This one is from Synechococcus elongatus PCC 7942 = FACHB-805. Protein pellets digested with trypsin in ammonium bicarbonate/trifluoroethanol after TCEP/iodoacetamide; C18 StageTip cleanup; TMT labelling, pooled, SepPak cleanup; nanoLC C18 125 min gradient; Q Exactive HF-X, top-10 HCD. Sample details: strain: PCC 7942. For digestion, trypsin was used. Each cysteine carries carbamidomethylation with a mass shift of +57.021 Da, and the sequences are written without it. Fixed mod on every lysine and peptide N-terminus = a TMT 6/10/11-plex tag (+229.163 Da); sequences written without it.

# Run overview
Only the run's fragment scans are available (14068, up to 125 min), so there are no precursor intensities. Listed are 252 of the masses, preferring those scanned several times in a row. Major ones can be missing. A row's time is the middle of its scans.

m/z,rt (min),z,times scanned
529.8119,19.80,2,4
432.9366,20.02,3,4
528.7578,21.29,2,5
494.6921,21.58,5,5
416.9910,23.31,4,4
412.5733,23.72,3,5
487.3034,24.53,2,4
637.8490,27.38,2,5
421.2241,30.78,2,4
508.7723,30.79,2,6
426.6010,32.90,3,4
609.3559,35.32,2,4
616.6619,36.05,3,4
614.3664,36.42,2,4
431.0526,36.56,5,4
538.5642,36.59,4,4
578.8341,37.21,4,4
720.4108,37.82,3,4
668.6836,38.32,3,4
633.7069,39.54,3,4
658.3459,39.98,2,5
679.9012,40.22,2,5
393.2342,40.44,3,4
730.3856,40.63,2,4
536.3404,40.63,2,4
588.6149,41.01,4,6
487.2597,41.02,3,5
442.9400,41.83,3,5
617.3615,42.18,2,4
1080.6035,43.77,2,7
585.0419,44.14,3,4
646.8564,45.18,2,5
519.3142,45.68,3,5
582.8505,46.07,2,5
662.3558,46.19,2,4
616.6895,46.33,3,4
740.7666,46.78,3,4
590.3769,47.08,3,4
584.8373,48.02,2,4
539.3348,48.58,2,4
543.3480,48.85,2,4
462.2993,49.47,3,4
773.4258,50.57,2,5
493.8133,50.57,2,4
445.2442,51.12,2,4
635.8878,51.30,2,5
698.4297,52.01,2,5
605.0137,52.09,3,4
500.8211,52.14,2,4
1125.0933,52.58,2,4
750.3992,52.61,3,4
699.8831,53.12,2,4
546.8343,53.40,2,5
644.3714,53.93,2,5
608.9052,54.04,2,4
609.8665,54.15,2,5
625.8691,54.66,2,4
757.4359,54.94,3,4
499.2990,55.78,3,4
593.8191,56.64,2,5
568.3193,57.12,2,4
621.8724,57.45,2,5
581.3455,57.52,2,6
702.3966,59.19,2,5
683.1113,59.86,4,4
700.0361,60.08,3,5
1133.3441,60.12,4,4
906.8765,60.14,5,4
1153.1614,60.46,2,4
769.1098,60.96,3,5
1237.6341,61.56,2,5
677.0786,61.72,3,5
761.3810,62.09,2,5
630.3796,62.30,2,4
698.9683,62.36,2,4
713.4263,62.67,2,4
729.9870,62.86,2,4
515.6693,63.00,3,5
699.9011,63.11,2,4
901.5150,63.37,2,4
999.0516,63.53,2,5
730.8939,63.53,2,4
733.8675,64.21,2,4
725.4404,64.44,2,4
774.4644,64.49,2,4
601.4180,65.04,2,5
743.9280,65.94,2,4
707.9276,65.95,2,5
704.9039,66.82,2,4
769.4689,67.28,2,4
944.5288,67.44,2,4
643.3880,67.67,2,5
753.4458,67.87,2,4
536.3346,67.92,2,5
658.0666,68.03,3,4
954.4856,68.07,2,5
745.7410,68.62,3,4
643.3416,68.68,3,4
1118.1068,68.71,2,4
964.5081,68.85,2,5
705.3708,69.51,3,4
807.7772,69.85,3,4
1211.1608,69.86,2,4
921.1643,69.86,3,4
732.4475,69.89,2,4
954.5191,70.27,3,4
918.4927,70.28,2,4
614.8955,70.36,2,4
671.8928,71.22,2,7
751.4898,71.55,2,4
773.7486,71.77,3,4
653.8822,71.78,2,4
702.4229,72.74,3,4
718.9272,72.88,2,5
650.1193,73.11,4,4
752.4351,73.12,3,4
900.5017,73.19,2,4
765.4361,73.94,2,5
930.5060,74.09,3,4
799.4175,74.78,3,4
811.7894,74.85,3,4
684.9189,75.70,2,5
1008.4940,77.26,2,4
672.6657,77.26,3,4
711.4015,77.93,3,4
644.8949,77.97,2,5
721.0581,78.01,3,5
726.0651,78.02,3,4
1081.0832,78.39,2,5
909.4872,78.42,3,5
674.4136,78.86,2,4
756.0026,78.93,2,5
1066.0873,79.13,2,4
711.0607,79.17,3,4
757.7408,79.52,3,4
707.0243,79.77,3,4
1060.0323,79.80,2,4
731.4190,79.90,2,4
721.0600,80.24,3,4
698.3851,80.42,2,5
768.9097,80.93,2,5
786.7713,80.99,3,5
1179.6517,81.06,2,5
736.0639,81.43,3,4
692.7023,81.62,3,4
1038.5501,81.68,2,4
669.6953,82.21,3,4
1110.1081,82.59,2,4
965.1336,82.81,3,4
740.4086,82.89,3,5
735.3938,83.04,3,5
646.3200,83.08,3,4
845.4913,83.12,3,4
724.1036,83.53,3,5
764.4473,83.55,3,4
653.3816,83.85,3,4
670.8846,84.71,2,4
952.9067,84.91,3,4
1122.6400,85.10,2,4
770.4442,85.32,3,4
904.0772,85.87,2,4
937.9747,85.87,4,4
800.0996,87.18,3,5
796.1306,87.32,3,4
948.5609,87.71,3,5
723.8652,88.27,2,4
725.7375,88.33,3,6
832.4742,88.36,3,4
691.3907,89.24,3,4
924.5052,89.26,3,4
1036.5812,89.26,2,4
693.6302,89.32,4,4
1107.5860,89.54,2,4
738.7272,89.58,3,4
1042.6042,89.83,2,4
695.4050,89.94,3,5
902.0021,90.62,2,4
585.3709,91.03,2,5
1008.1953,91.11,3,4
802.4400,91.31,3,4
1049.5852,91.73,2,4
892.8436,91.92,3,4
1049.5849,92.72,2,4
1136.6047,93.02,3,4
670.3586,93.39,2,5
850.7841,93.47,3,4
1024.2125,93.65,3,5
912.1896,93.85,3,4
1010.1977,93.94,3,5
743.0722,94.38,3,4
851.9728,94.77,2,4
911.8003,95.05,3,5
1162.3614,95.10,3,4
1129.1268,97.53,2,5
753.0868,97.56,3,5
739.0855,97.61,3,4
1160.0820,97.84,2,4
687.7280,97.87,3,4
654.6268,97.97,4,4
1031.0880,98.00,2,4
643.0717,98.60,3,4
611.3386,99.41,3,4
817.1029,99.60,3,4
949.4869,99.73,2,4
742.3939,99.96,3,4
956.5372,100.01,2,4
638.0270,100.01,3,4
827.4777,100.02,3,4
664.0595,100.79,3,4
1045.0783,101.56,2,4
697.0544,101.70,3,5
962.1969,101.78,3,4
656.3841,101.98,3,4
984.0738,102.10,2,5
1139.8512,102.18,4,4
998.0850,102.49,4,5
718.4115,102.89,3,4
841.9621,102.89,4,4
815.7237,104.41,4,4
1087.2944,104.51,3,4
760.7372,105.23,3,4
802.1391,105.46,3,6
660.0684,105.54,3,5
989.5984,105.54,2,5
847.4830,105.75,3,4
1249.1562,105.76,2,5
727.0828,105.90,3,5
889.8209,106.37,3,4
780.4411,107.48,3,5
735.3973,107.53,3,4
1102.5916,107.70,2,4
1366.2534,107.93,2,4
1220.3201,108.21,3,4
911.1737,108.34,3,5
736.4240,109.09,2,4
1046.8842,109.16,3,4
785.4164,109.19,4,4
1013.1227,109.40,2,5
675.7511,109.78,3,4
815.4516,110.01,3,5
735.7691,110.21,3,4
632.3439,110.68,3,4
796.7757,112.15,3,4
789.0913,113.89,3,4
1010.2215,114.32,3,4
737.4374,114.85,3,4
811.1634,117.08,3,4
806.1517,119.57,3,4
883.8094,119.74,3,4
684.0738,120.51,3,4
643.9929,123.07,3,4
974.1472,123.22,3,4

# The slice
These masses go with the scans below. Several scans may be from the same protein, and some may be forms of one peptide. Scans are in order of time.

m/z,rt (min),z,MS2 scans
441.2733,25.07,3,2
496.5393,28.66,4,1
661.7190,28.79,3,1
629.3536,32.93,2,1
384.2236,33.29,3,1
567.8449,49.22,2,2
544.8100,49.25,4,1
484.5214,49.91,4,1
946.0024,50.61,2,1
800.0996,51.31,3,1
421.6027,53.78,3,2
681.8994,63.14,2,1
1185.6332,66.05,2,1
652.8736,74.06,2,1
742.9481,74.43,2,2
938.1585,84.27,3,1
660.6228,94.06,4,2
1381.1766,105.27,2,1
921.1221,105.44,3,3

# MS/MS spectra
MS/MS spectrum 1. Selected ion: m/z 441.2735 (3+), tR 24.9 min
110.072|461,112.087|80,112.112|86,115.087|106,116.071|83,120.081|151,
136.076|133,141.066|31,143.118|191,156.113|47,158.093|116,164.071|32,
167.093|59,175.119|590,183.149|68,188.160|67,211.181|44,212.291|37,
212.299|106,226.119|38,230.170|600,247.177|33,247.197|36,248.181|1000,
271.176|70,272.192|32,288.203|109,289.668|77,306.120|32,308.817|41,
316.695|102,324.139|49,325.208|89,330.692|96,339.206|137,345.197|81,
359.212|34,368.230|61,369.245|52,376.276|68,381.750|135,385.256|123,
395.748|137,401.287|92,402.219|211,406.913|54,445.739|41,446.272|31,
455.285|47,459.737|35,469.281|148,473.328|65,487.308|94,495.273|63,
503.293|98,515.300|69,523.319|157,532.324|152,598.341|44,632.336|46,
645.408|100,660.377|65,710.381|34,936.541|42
Best candidate: RPGHIFPLR (confidence 0.99)
Protein: Riboflavin biosynthesis protein RibBA (ribBA, Q31NA7)
Marked peaks:
ion	m/z
y1	175.119
y2	288.203
y3	385.256
y4	532.324
y5	645.408
y8	936.541
b4++	339.206
b5++	395.748
b6++	469.281
y1-NH3	158.093
y2-NH3	271.176
y3-NH3	368.230
y4-NH3	515.300
b3-NH3	523.319
b4-NH3	660.377
b4-NH3++	330.692
internal-HIFP	495.273
imm. H	110.072
imm. R-NH3	112.087
imm. F	120.081
tag ion	230.170

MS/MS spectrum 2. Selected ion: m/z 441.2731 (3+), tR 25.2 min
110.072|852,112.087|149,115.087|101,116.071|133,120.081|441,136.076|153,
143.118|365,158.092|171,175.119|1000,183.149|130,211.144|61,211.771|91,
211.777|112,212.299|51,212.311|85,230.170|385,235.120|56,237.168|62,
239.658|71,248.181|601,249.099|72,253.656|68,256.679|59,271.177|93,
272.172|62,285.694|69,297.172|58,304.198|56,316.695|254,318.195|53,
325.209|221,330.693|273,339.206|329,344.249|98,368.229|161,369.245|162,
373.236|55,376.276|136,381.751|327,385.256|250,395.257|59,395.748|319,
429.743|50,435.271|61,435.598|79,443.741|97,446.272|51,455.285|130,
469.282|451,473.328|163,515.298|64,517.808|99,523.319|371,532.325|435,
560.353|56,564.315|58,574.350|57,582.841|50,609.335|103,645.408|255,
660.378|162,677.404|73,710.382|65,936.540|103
The same precursor as scan 1 and at about the same time. Shared peaks include scan 1's b4++, b5++, b6++, y1, y3, y4, y5 and y8.
Best candidate: RPGHIFPLR (confidence 0.99)
Protein: Riboflavin biosynthesis protein RibBA (ribBA, Q31NA7)
Marked peaks:
ion	m/z
y1	175.119
y3	385.256
y4	532.325
y5	645.408
y8	936.540
b4	677.404
b4++	339.206
b5++	395.748
b6++	469.282
b7++	517.808
b8++	574.350
y1-NH3	158.092
y2-NH3	271.177
y3-NH3	368.229
y4-NH3	515.298
b3-NH3	523.319
b4-NH3	660.378
b4-NH3++	330.693
prec-H2O+++	435.271
prec-NH3+++	435.598
internal-PL-CO	183.149
internal-PL	211.144
imm. H	110.072
imm. R-NH3	112.087
imm. F	120.081
tag ion	230.170

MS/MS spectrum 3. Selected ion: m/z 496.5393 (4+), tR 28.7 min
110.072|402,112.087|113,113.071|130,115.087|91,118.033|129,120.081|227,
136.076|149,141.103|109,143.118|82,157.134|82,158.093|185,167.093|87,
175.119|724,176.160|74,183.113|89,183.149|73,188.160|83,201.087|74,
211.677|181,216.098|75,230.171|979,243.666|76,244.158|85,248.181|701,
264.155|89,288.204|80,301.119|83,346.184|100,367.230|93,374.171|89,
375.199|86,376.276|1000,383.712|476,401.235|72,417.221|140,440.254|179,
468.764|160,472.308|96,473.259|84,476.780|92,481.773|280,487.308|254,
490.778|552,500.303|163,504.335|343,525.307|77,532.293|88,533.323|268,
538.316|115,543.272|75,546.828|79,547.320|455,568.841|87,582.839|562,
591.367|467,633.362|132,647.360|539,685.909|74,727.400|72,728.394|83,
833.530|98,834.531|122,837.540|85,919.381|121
Best candidate: QRHDLTIAEVSQK (confidence 0.99)
Protein: Transcriptional regulator, XRE family with cupin sensor domain (Synpcc7942_2038, Q31LK1)
Marked peaks:
ion	m/z
y1	376.276
y2	504.335
y3	591.367
b4++	383.712
b5++	440.254
b6++	490.778
b7++	547.320
b8++	582.839
b9++	647.360
y2-NH3	487.308
y2-NH3++	244.158
y5-H2O++	401.235
b4-NH3++	375.199
b6-H2O++	481.773
b7-H2O++	538.316
internal-AE	201.087
internal-SQ	216.098
imm. H	110.072
imm. R-NH3	112.087
tag ion	230.171

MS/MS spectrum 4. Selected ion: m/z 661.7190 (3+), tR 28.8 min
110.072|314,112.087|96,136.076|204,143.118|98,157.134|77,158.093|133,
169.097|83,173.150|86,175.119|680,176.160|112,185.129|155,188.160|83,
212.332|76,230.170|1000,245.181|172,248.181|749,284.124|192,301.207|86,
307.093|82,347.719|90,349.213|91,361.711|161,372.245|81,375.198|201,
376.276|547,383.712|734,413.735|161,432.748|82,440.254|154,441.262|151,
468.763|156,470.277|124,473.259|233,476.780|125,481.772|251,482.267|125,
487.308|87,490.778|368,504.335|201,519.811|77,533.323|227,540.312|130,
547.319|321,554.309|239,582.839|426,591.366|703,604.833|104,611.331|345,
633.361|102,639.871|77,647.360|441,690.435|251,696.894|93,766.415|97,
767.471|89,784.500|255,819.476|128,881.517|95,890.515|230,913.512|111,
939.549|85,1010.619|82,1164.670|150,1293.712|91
The same neutral mass as scan 3, at another charge and at about the same time. Shared peaks include that scan's b5++, b6++, b7++, b8++, b9++, y1, y2 and y3.
Best candidate: QRHDLTIAEVSQK (confidence 0.99)
Protein: Transcriptional regulator, XRE family with cupin sensor domain (Synpcc7942_2038, Q31LK1)
Marked peaks:
ion	m/z
y1	376.276
y2	504.335
y3	591.366
y4	690.435
y5	819.476
y6	890.515
b4	766.415
b4++	383.712
b5++	440.254
b6++	490.778
b7++	547.319
b8	1164.670
b8++	582.839
b9	1293.712
b9++	647.360
b10++	696.894
y2-NH3	487.308
b4-NH3++	375.198
b6-H2O++	481.772
b6-NH3++	482.267
internal-IA-CO	157.134
internal-IA	185.129
imm. H	110.072
imm. R-NH3	112.087
tag ion	230.170

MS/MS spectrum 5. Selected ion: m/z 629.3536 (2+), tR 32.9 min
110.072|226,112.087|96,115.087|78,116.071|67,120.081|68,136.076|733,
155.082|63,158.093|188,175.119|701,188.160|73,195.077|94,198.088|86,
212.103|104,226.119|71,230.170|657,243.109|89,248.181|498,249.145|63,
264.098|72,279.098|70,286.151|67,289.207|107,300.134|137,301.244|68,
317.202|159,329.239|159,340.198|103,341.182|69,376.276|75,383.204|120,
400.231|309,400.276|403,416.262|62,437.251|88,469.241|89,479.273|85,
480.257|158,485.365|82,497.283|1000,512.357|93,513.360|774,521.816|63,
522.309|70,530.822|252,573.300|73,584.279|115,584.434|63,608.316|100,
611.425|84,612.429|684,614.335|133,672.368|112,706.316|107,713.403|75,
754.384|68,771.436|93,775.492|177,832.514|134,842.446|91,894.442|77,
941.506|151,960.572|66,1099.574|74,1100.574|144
Best candidate: SPAEVEQLR (confidence 0.90)
Protein: Xaa-Pro aminopeptidase (Synpcc7942_0075, Q31S62)
Marked peaks:
ion	m/z
y1	175.119
y3	416.262
y8	941.506
b1	317.202
b4	614.335
b5	713.403
b6	842.446
y1-NH3	158.093
a1	289.207
imm. R-NH3	112.087
tag ion	230.170

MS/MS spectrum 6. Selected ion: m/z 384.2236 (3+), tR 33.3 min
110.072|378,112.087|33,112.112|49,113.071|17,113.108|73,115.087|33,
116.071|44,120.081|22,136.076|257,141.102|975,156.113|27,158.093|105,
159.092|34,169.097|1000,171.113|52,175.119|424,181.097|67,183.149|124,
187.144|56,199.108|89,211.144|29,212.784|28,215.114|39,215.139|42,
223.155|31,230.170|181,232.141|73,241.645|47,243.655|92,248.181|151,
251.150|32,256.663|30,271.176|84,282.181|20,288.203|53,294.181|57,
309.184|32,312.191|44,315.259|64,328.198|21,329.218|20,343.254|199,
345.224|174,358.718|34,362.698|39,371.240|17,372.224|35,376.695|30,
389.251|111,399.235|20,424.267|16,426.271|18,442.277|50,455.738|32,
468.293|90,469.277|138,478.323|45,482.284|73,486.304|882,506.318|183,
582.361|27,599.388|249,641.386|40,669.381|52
Best candidate: LYYHLGR (confidence 0.99)
Protein: Xaa-Pro aminopeptidase (Synpcc7942_0075, Q31S62)
Marked peaks:
ion	m/z
y1	175.119
y2	232.141
y3	345.224
y4	482.284
y4++	241.645
b1	343.254
b2	506.318
b3	669.381
y1-NH3	158.093
y2-NH3	215.114
y3-NH3	328.198
a1	315.259
a2	478.323
a3	641.386
imm. H	110.072
imm. R-NH3	112.087
imm. Y	136.076
tag ion	230.170

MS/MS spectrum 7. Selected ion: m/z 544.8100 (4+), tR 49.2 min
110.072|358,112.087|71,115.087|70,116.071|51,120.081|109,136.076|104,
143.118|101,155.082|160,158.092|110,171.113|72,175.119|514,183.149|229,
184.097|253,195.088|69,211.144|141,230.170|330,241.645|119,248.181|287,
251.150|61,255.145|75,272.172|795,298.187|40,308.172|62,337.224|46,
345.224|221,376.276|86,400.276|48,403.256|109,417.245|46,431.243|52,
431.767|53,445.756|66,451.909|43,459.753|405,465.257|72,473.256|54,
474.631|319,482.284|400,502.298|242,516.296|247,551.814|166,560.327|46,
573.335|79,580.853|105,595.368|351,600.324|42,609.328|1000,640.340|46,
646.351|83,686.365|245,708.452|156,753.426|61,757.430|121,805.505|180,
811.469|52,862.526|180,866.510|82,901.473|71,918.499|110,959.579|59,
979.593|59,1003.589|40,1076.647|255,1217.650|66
Best candidate: RGYGPTGIADPGPLLHGLR (confidence 0.99)
Protein: Xaa-Pro aminopeptidase (Synpcc7942_0075, Q31S62)
Marked peaks:
ion	m/z
y1	175.119
y3	345.224
y4	482.284
y4++	241.645
y5	595.368
y5++	298.187
y6	708.452
y7	805.505
y7++	403.256
y8	862.526
y8++	431.767
y9	959.579
y15++	757.430
b6++	431.243
b7	918.499
b7++	459.753
b8++	516.296
b9++	551.814
b10	1217.650
b10++	609.328
b12++	686.365
y1-NH3	158.092
y4-NH3	465.257
b4-NH3	646.351
b7-NH3	901.473
b10-H2O++	600.324
internal-GI-CO	143.118
internal-GP	155.082
internal-GI	171.113
internal-PL-CO	183.149
internal-HG	195.088
internal-PL	211.144
internal-LH	251.150
internal-LHG	308.172
imm. H	110.072
imm. R-NH3	112.087
imm. Y	136.076
tag ion	230.170

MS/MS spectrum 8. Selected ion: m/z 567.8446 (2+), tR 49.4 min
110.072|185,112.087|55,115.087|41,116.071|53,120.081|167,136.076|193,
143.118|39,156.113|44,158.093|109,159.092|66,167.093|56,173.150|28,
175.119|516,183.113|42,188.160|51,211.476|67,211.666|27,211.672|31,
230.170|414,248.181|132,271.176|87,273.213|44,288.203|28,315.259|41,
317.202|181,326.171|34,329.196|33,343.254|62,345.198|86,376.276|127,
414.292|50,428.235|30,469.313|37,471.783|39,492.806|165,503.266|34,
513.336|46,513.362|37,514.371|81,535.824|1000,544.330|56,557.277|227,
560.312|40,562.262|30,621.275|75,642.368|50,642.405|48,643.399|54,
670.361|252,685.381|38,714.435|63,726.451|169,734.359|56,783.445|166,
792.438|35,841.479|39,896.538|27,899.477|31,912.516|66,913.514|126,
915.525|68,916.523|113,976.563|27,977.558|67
Best candidate: IGSGVAVFR (confidence 0.99)
Protein: Xaa-Pro aminopeptidase (Synpcc7942_0075, Q31S62)
Marked peaks:
ion	m/z
y1	175.119
y8	792.438
b1	343.254
b4	544.330
b5	643.399
b6	714.435
y1-NH3	158.093
a1	315.259
imm. R-NH3	112.087
imm. F	120.081
tag ion	230.170

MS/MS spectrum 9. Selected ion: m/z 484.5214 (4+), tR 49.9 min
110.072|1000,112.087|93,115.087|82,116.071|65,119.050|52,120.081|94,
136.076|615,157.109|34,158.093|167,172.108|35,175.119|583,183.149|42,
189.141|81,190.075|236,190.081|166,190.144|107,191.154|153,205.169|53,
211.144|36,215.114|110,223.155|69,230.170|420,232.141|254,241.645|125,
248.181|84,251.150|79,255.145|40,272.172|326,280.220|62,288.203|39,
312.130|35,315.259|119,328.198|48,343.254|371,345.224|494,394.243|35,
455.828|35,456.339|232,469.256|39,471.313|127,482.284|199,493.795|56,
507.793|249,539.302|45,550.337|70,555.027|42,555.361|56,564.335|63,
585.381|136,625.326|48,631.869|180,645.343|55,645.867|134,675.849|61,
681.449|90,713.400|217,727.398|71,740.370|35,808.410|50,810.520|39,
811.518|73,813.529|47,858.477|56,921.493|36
Relative to scan 6, the neutral mass is about 784.41 Da heavier. Recurring here: scan 6's b1, y1, y2, y3, y4 and y4++.
Best candidate: LLETGDRLYYHLGR (confidence 0.99)
Protein: Xaa-Pro aminopeptidase (Synpcc7942_0075, Q31S62)
Marked peaks:
ion	m/z
y1	175.119
y2	232.141
y3	345.224
y4	482.284
y4++	241.645
y5	645.343
y6	808.410
y7	921.493
y8++	539.302
y10++	625.326
y11++	675.849
y12++	740.370
b1	343.254
b2	456.339
b3	585.381
b6	858.477
b7++	507.793
b8++	564.335
b9++	645.867
b10++	727.398
y1-H2O	157.109
y1-NH3	158.093
y2-NH3	215.114
y3-NH3	328.198
a1	315.259
internal-HL-CO	223.155
internal-HL	251.150
imm. H	110.072
imm. R-NH3	112.087
imm. Y	136.076
tag ion	230.170

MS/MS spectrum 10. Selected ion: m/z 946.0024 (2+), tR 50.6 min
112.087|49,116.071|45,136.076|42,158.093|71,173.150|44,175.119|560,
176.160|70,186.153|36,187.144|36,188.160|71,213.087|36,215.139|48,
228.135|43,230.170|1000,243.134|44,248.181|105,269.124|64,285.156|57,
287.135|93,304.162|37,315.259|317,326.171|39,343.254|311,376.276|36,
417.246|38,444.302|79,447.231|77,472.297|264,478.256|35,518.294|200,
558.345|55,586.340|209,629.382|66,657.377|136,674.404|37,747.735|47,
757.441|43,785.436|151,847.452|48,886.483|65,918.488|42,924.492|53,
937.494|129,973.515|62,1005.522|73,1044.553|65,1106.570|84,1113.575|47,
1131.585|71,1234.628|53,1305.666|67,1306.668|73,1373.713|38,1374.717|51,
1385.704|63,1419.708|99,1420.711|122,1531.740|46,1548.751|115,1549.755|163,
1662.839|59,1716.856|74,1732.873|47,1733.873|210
Best candidate: IENAQTSASLETLER (confidence 0.99)
Protein: Transcriptional regulator, XRE family with cupin sensor domain (Synpcc7942_2038, Q31LK1)
Marked peaks:
ion	m/z
y1	175.119
y2	304.162
y3	417.246
y4	518.294
y7	847.452
y8	918.488
y9	1005.522
y10	1106.570
y11	1234.628
y12	1305.666
y13	1419.708
y14	1548.751
b1	343.254
b2	472.297
b3	586.340
b4	657.377
b5	785.436
b6	886.483
b7	973.515
b8	1044.553
b9	1131.585
b11	1373.713
y1-NH3	158.093
y2-NH3	287.135
b9-H2O	1113.575
a1	315.259
a2	444.302
a3	558.345
a4	629.382
a5	757.441
prec-NH3++	937.494
internal-TL-CO	187.144
internal-TL	215.139
internal-LE	243.134
imm. R-NH3	112.087
tag ion	230.170
y12 iso1	1306.668
b11 iso1	1374.717
y13 iso1	1420.711
y14 iso1	1549.755

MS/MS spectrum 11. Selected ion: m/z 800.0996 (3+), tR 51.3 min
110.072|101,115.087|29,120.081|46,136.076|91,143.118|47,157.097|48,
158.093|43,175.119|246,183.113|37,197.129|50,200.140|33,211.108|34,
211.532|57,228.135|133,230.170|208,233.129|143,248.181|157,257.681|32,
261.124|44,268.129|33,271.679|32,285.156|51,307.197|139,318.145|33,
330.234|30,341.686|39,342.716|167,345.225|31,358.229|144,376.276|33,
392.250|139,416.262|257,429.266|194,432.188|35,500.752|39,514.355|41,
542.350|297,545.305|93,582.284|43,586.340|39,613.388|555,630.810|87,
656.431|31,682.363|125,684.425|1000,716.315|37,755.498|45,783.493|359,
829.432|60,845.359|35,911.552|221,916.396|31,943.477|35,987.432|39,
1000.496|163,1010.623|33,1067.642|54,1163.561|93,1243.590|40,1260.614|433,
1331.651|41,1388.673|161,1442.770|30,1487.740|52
Best candidate: QAIAAVQVGAPYGNFHEAAVR (confidence 0.99)
Protein: Xaa-Pro aminopeptidase (Synpcc7942_0075, Q31S62)
Marked peaks:
ion	m/z
y1	175.119
y3	345.225
y4	416.262
y5	545.305
y6	682.363
y6++	341.686
y7	829.432
y8	943.477
y9	1000.496
y9++	500.752
y10	1163.561
y10++	582.284
y11	1260.614
y11++	630.810
y12	1331.651
y13	1388.673
y14	1487.740
b1	358.229
b2	429.266
b3	542.350
b4	613.388
b5	684.425
b6	783.493
b7	911.552
b8	1010.623
b9	1067.642
y1-NH3	158.093
y11-NH3	1243.590
a1	330.234
a3	514.355
a5	656.431
a6	755.498
internal-VG	157.097
internal-VQ-CO	200.140
internal-VQ	228.135
internal-PY-CO	233.129
internal-PY	261.124
internal-QVG	285.156
internal-PYG	318.145
internal-PYGN	432.188
internal-PYGNFH	716.315
imm. H	110.072
imm. F	120.081
imm. Y	136.076
tag ion	230.170

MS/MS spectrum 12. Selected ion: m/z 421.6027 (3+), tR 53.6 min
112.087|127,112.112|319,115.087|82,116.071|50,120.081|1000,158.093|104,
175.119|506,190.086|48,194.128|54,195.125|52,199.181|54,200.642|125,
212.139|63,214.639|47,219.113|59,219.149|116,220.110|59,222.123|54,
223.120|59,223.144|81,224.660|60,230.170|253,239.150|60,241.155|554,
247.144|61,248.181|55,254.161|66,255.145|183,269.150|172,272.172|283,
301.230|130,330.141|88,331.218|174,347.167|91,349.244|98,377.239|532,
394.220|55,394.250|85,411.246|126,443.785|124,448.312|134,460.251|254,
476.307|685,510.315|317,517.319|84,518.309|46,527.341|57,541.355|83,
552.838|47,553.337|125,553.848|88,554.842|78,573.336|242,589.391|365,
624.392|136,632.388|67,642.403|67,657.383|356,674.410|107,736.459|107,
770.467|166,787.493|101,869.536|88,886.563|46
Best candidate: FVLFVRPR (confidence 0.99)
Protein: Xaa-Pro aminopeptidase (Synpcc7942_0075, Q31S62)
Marked peaks:
ion	m/z
y1	175.119
y2	272.172
y3++	214.639
y4	527.341
y5	674.410
y6	787.493
y6++	394.250
y7	886.563
y7++	443.785
b1	377.239
b2	476.307
b3	589.391
b4	736.459
y1-NH3	158.093
y2-H2O	254.161
y2-NH3	255.145
y3-NH3	411.246
y4-NH3	510.315
y5-NH3	657.383
y6-NH3	770.467
y7-NH3	869.536
a1	349.244
a2	448.312
internal-FV-CO	219.149
internal-FV	247.144
imm. R-NH3	112.087
imm. F	120.081
tag ion	230.170

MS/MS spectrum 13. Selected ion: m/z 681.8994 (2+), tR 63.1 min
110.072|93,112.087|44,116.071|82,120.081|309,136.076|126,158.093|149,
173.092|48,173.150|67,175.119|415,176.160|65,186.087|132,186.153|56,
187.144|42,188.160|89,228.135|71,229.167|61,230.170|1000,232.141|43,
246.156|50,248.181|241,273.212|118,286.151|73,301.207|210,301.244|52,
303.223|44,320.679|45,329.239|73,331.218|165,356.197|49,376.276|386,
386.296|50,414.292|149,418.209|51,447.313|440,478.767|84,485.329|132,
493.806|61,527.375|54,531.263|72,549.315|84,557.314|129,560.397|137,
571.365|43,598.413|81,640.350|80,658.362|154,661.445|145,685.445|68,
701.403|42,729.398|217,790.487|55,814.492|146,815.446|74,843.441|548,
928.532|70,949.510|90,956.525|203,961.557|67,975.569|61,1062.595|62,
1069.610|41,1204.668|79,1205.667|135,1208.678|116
Best candidate: AIALSEFVQR (confidence 0.99)
Protein: Xaa-Pro aminopeptidase (Synpcc7942_0075, Q31S62)
Marked peaks:
ion	m/z
y1	175.119
y4	549.315
y8	949.510
y9	1062.595
b1	301.207
b2	414.292
b3	485.329
b4	598.413
b5	685.445
b6	814.492
b7	961.557
y1-NH3	158.093
y2-NH3	286.151
a1	273.212
a2	386.296
imm. R-NH3	112.087
imm. F	120.081
tag ion	230.170
Apparently also in the isolation window: TPETANLINAETLAK, charge 3, m/z 682.06; its peaks: y1 376.276, y2 447.313, b3 557.314, y3 560.397, b4 658.362, y4 661.445, b5 729.398, y5 790.487, b6 843.441, b7 956.525, y7 975.569, b8 1069.610

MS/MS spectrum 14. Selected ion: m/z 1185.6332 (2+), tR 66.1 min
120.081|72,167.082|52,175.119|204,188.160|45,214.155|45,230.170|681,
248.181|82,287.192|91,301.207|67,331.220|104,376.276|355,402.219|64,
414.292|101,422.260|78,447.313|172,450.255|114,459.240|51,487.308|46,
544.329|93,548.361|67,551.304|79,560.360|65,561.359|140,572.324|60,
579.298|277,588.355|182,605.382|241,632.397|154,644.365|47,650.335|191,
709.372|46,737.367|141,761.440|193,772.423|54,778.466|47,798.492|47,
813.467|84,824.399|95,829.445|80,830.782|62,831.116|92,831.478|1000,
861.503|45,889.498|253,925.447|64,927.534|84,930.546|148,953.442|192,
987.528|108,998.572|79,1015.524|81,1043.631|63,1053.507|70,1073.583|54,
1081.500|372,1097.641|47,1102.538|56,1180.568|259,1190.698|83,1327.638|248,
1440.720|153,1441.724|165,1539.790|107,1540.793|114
Best candidate: GYEASSEQVFLVPEGTAK (confidence 0.99)
Protein: Transcriptional regulator, XRE family with cupin sensor domain (Synpcc7942_2038, Q31LK1)
Marked peaks:
ion	m/z
y1	376.276
y2	447.313
y3	548.361
y4	605.382
y6	831.478
y7	930.546
y8	1043.631
y9	1190.698
b1	287.192
b2	450.255
b3	579.298
b4	650.335
b5	737.367
b6	824.399
b7	953.442
b8	1081.500
b9	1180.568
b10	1327.638
b11	1440.720
b12	1539.790
y4-NH3	588.355
y6-H2O	813.467
a2	422.260
a3	551.304
a5	709.372
a7	925.447
a8	1053.507
imm. F	120.081
tag ion	230.170
b11 iso1	1441.724
b12 iso1	1540.793

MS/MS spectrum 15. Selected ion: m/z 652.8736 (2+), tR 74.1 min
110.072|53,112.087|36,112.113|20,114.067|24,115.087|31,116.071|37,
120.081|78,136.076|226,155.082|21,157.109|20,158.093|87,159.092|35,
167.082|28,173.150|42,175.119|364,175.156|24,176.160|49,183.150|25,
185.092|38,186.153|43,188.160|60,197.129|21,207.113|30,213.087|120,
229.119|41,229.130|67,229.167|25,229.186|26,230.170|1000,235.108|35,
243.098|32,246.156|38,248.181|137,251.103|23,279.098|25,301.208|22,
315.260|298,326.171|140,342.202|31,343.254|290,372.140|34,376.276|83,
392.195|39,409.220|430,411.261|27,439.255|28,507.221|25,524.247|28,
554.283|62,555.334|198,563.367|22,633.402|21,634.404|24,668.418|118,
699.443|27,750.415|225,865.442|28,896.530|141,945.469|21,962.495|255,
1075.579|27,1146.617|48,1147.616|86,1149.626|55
Best candidate: LPDLIDYAR (confidence 0.99)
Protein: Riboflavin biosynthesis protein RibBA (ribBA, Q31NA7)
Marked peaks:
ion	m/z
y1	175.119
y2	246.156
y3	409.220
y4	524.247
y6	750.415
y7	865.442
y8	962.495
b1	343.254
b3	555.334
b4	668.418
b6	896.530
y1-H2O	157.109
y1-NH3	158.093
y2-NH3	229.130
y3-NH3	392.195
y4-NH3	507.221
y8-NH3	945.469
a1	315.260
internal-PD-CO	185.092
internal-YA-CO	207.113
internal-PD	213.087
internal-DL	229.119
internal-YA	235.108
internal-DY-CO	251.103
internal-DY	279.098
internal-PDL	326.171
internal-DLI	342.202
internal-PDLI	439.255
internal-PDLID	554.283
imm. R-NH3	112.087
imm. Y	136.076
tag ion	230.170

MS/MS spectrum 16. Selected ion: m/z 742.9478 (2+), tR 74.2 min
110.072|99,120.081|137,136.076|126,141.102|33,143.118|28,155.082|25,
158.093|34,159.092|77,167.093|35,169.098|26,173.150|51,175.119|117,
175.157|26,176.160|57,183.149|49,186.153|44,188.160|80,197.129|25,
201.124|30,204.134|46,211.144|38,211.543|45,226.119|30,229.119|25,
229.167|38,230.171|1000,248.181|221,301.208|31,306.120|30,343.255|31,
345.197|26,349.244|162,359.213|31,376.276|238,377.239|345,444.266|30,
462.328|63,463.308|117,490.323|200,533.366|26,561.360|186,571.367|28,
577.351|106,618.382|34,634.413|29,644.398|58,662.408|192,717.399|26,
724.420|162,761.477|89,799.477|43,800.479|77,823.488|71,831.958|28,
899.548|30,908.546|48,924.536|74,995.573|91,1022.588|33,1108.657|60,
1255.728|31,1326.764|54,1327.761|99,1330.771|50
Best candidate: FLATVFNSK (confidence 0.99)
Protein: Transcriptional regulator, XRE family with cupin sensor domain (Synpcc7942_2038, Q31LK1)
Marked peaks:
ion	m/z
y1	376.276
y2	463.308
y3	577.351
y4	724.420
y5	823.488
y6	924.536
y7	995.573
y8	1108.657
b1	377.239
b2	490.323
b3	561.360
b4	662.408
b5	761.477
b6	908.546
b7	1022.588
b4-H2O	644.398
a1	349.244
a2	462.328
a3	533.366
a4	634.413
internal-TV	201.124
imm. F	120.081
tag ion	230.171

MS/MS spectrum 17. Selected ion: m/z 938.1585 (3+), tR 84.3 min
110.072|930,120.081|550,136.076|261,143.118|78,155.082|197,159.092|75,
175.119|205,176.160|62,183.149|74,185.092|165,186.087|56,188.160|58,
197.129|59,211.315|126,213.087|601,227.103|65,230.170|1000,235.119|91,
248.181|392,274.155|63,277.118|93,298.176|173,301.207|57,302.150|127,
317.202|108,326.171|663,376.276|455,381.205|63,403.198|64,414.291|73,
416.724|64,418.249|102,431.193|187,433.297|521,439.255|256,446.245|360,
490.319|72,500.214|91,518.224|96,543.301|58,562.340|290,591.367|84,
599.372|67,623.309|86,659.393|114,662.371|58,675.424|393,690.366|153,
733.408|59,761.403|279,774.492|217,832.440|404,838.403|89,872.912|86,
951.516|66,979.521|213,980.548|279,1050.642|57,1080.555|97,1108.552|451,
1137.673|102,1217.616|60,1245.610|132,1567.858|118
Best candidate: SEPFAAFEHPGFESIYVLEGK (confidence 0.99)
Protein: Transcriptional regulator, XRE family with cupin sensor domain (Synpcc7942_2038, Q31LK1)
Marked peaks:
ion	m/z
y1	376.276
y2	433.297
y3	562.340
y4	675.424
y5	774.492
y7	1050.642
y8	1137.673
y12	1567.858
b1	317.202
b2	446.245
b3	543.301
b4	690.366
b5	761.403
b6	832.440
b8	1108.552
b9	1245.610
b9++	623.309
b13++	838.403
b14-H2O++	872.912
a2	418.249
a4	662.371
a5	733.408
a8	1080.555
a9	1217.616
internal-PG	155.082
internal-EP	227.103
internal-HP	235.119
internal-FE	277.118
internal-PGF	302.150
internal-PGFE	431.193
internal-PGFES	518.224
imm. H	110.072
imm. F	120.081
imm. Y	136.076
tag ion	230.170

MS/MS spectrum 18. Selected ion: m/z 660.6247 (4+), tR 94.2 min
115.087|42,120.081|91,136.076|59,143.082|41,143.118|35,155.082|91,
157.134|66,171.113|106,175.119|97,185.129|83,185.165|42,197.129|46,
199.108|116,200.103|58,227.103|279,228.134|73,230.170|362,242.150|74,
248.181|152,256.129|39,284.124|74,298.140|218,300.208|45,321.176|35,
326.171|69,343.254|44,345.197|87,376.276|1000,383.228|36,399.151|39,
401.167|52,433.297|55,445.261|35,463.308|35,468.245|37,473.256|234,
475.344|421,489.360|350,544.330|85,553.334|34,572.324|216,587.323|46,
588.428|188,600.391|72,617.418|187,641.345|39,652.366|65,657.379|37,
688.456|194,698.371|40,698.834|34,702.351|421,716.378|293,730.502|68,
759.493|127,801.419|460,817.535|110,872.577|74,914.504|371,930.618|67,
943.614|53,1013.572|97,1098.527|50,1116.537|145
Best candidate: IEDDVLVQADGPEVLSAALVK (confidence 0.90)
Protein: Xaa-Pro aminopeptidase (Synpcc7942_0075, Q31S62)
Marked peaks:
ion	m/z
y1	376.276
y2	475.344
y3	588.428
y5	730.502
y6	817.535
y7	930.618
b1	343.254
b3	587.323
b4	702.351
b5	801.419
b6	914.504
b7	1013.572
internal-GPE	284.124
internal-PEV	326.171
internal-DGPE	399.151
tag ion	230.170
Apparently also in the isolation window: DQVSGPTSDPEALGLALAAQLK, charge 4, m/z 660.62; its peaks: b2 473.256, y2 489.360, b3 572.324, y3 617.418, y4 688.456, b5 716.378, y5 759.493, y6 872.577, y7 943.614, b9 1116.537

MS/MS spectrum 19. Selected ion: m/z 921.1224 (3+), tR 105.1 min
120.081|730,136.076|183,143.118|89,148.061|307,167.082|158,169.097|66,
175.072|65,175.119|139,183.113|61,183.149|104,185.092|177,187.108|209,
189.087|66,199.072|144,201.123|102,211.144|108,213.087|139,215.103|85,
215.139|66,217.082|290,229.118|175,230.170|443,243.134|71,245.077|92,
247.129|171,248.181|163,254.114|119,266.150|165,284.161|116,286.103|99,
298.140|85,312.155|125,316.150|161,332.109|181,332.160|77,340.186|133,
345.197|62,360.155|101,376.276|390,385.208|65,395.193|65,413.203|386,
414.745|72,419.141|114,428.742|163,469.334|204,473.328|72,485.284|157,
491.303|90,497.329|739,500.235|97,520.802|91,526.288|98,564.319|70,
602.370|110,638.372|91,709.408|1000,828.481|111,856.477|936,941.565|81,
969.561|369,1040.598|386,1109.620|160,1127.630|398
Best candidate: GPIPDFIASPSVEISEVESSEDVE (confidence 0.90)
Protein: Transcriptional regulator, XRE family with cupin sensor domain (Synpcc7942_2038, Q31LK1)
Marked peaks:
ion	m/z
y1	148.061
y2	247.129
b3	497.329
b5	709.408
b6	856.477
b7	969.561
b8	1040.598
b9	1127.630
y2-H2O	229.118
b9-H2O	1109.620
a3	469.334
a6	828.481
a7	941.565
internal-SP-H2O	167.082
internal-SV-H2O	169.097
internal-SS	175.072
internal-IS-H2O	183.113
internal-PI-CO	183.149
internal-SP	185.092
internal-SV	187.108
internal-SE-CO	189.087
internal-SE-H2O	199.072
internal-IS	201.123
internal-PI	211.144
internal-PD	213.087
internal-DV	215.103
internal-EI-CO	215.139
internal-SE	217.082
internal-EI	243.134
internal-ED	245.077
internal-PSV-H2O	266.150
internal-PSV	284.161
internal-SVE-H2O	298.140
internal-SVE	316.150
internal-SED	332.109
internal-PDF	360.155
internal-PSVE	413.203
internal-SSED	419.141
internal-PSVEI	526.288
imm. F	120.081
tag ion	230.170

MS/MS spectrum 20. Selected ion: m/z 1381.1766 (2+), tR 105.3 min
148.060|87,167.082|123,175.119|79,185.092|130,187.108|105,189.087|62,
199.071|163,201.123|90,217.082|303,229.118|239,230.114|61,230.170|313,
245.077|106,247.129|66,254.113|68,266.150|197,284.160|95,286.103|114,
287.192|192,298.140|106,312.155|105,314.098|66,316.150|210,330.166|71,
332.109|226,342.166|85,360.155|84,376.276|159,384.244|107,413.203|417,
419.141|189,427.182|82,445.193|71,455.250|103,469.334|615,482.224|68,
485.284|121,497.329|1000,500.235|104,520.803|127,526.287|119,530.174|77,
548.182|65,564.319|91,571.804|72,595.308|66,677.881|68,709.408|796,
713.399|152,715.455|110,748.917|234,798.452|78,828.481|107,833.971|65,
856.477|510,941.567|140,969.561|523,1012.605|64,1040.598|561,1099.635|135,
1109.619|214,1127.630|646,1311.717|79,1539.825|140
The same neutral mass as scan 19, at another charge and at about the same time. Shared peaks include scan 19's b3, b5, b6, b7, b8, b9, y1 and y2.
Best candidate: GPIPDFIASPSVEISEVESSEDVE (confidence 0.99)
Protein: Transcriptional regulator, XRE family with cupin sensor domain (Synpcc7942_2038, Q31LK1)
Marked peaks:
ion	m/z
y1	148.060
y2	247.129
b1	287.192
b2	384.244
b3	497.329
b5	709.408
b6	856.477
b7	969.561
b8	1040.598
b9	1127.630
b11	1311.717
b13	1539.825
y2-H2O	229.118
b9-H2O	1109.619
a3	469.334
a6	828.481
a7	941.567
a8	1012.605
a9	1099.635
internal-SP-H2O	167.082
internal-SP	185.092
internal-SV	187.108
internal-SE-CO	189.087
internal-SE-H2O	199.071
internal-IS	201.123
internal-SE	217.082
internal-ED	245.077
internal-PSV-H2O	266.150
internal-PSV	284.160
internal-SVE-H2O	298.140
internal-EIS-H2O	312.155
internal-SED-H2O	314.098
internal-SVE	316.150
internal-EIS	330.166
internal-SED	332.109
internal-PDF	360.155
internal-PSVE	413.203
internal-SSED	419.141
internal-SEVE	445.193
internal-PSVEI	526.287
tag ion	230.170

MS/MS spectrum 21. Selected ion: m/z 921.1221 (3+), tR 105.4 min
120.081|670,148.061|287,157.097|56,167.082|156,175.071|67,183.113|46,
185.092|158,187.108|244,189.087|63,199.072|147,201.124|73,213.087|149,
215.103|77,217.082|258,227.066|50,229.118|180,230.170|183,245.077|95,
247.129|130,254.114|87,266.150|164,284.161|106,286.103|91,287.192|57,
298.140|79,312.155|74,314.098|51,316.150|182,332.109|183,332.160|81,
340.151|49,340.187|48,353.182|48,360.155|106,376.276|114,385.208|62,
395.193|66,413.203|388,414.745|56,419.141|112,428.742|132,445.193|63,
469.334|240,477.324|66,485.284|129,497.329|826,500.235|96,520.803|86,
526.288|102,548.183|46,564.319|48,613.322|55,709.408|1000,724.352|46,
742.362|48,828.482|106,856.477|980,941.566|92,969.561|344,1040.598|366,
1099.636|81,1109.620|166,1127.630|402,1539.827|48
The same precursor as scan 19 and at about the same time. Shared peaks include that scan's b3, b5, b6, b7, b8, b9, y1 and y2.
Best candidate: GPIPDFIASPSVEISEVESSEDVE (confidence 0.90)
Protein: Transcriptional regulator, XRE family with cupin sensor domain (Synpcc7942_2038, Q31LK1)
Marked peaks:
ion	m/z
y1	148.061
y2	247.129
b1	287.192
b3	497.329
b5	709.408
b6	856.477
b7	969.561
b8	1040.598
b9	1127.630
b13	1539.827
y2-H2O	229.118
b9-H2O	1109.620
a3	469.334
a6	828.482
a7	941.566
a9	1099.636
internal-SP-CO	157.097
internal-SP-H2O	167.082
internal-SS	175.071
internal-IS-H2O	183.113
internal-SP	185.092
internal-SV	187.108
internal-SE-CO	189.087
internal-SE-H2O	199.072
internal-IS	201.124
internal-PD	213.087
internal-DV	215.103
internal-SE	217.082
internal-ED-H2O	227.066
internal-ED	245.077
internal-PSV-H2O	266.150
internal-PSV	284.161
internal-SVE-H2O	298.140
internal-SED-H2O	314.098
internal-SVE	316.150
internal-SED	332.109
internal-PDF	360.155
internal-PSVE	413.203
internal-SSED	419.141
internal-SEVE	445.193
internal-PSVEI	526.288
internal-PSVEIS	613.322
imm. F	120.081
tag ion	230.170

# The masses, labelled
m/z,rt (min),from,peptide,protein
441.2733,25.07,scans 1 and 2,RPGHIFPLR,ribBA
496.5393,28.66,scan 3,QRHDLTIAEVSQK,"Transcriptional regulator, XRE family with cupin sensor domain (Q31LK1)"
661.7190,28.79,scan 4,QRHDLTIAEVSQK,"Transcriptional regulator, XRE family with cupin sensor domain (Q31LK1)"
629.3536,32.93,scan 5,SPAEVEQLR,Xaa-Pro aminopeptidase (Q31S62)
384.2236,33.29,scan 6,LYYHLGR,Xaa-Pro aminopeptidase (Q31S62)
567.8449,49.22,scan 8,IGSGVAVFR,Xaa-Pro aminopeptidase (Q31S62)
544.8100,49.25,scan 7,RGYGPTGIADPGPLLHGLR,Xaa-Pro aminopeptidase (Q31S62)
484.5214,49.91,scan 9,LLETGDRLYYHLGR,Xaa-Pro aminopeptidase (Q31S62)
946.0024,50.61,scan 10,IENAQTSASLETLER,"Transcriptional regulator, XRE family with cupin sensor domain (Q31LK1)"
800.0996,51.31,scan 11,QAIAAVQVGAPYGNFHEAAVR,Xaa-Pro aminopeptidase (Q31S62)
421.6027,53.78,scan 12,FVLFVRPR,Xaa-Pro aminopeptidase (Q31S62)
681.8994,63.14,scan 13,AIALSEFVQR,Xaa-Pro aminopeptidase (Q31S62)
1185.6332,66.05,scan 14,GYEASSEQVFLVPEGTAK,"Transcriptional regulator, XRE family with cupin sensor domain (Q31LK1)"
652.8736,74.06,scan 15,LPDLIDYAR,ribBA
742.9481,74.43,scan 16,FLATVFNSK,"Transcriptional regulator, XRE family with cupin sensor domain (Q31LK1)"
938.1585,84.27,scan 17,SEPFAAFEHPGFESIYVLEGK,"Transcriptional regulator, XRE family with cupin sensor domain (Q31LK1)"
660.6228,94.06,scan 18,IEDDVLVQADGPEVLSAALVK,Xaa-Pro aminopeptidase (Q31S62)
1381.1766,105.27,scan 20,GPIPDFIASPSVEISEVESSEDVE,"Transcriptional regulator, XRE family with cupin sensor domain (Q31LK1)"
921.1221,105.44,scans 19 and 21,GPIPDFIASPSVEISEVESSEDVE,"Transcriptional regulator, XRE family with cupin sensor domain (Q31LK1)"

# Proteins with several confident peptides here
- Scans 1, 2 and 15: 2 peptides of Riboflavin biosynthesis protein RibBA (ribBA, Q31NA7). These scans cover residues 131-139 and 183-191 of its 561 residues.
- Scans 3, 4, 10, 14, 16, 17, 19, 20 and 21: 6 peptides of Transcriptional regulator, XRE family with cupin sensor domain (Synpcc7942_2038, Q31LK1). These scans cover residues 34-46, 57-71, 86-103, 140-160 and 198-230 of its 230 residues.
- Scans 5, 6, 7, 8, 9, 11, 12, 13 and 18: 9 peptides of Xaa-Pro aminopeptidase (Synpcc7942_0075, Q31S62). These scans cover residues 2-11, 19-27, 71-78, 117-130, 152-170, 174-182, 296-316 and 410-430 of its 437 residues.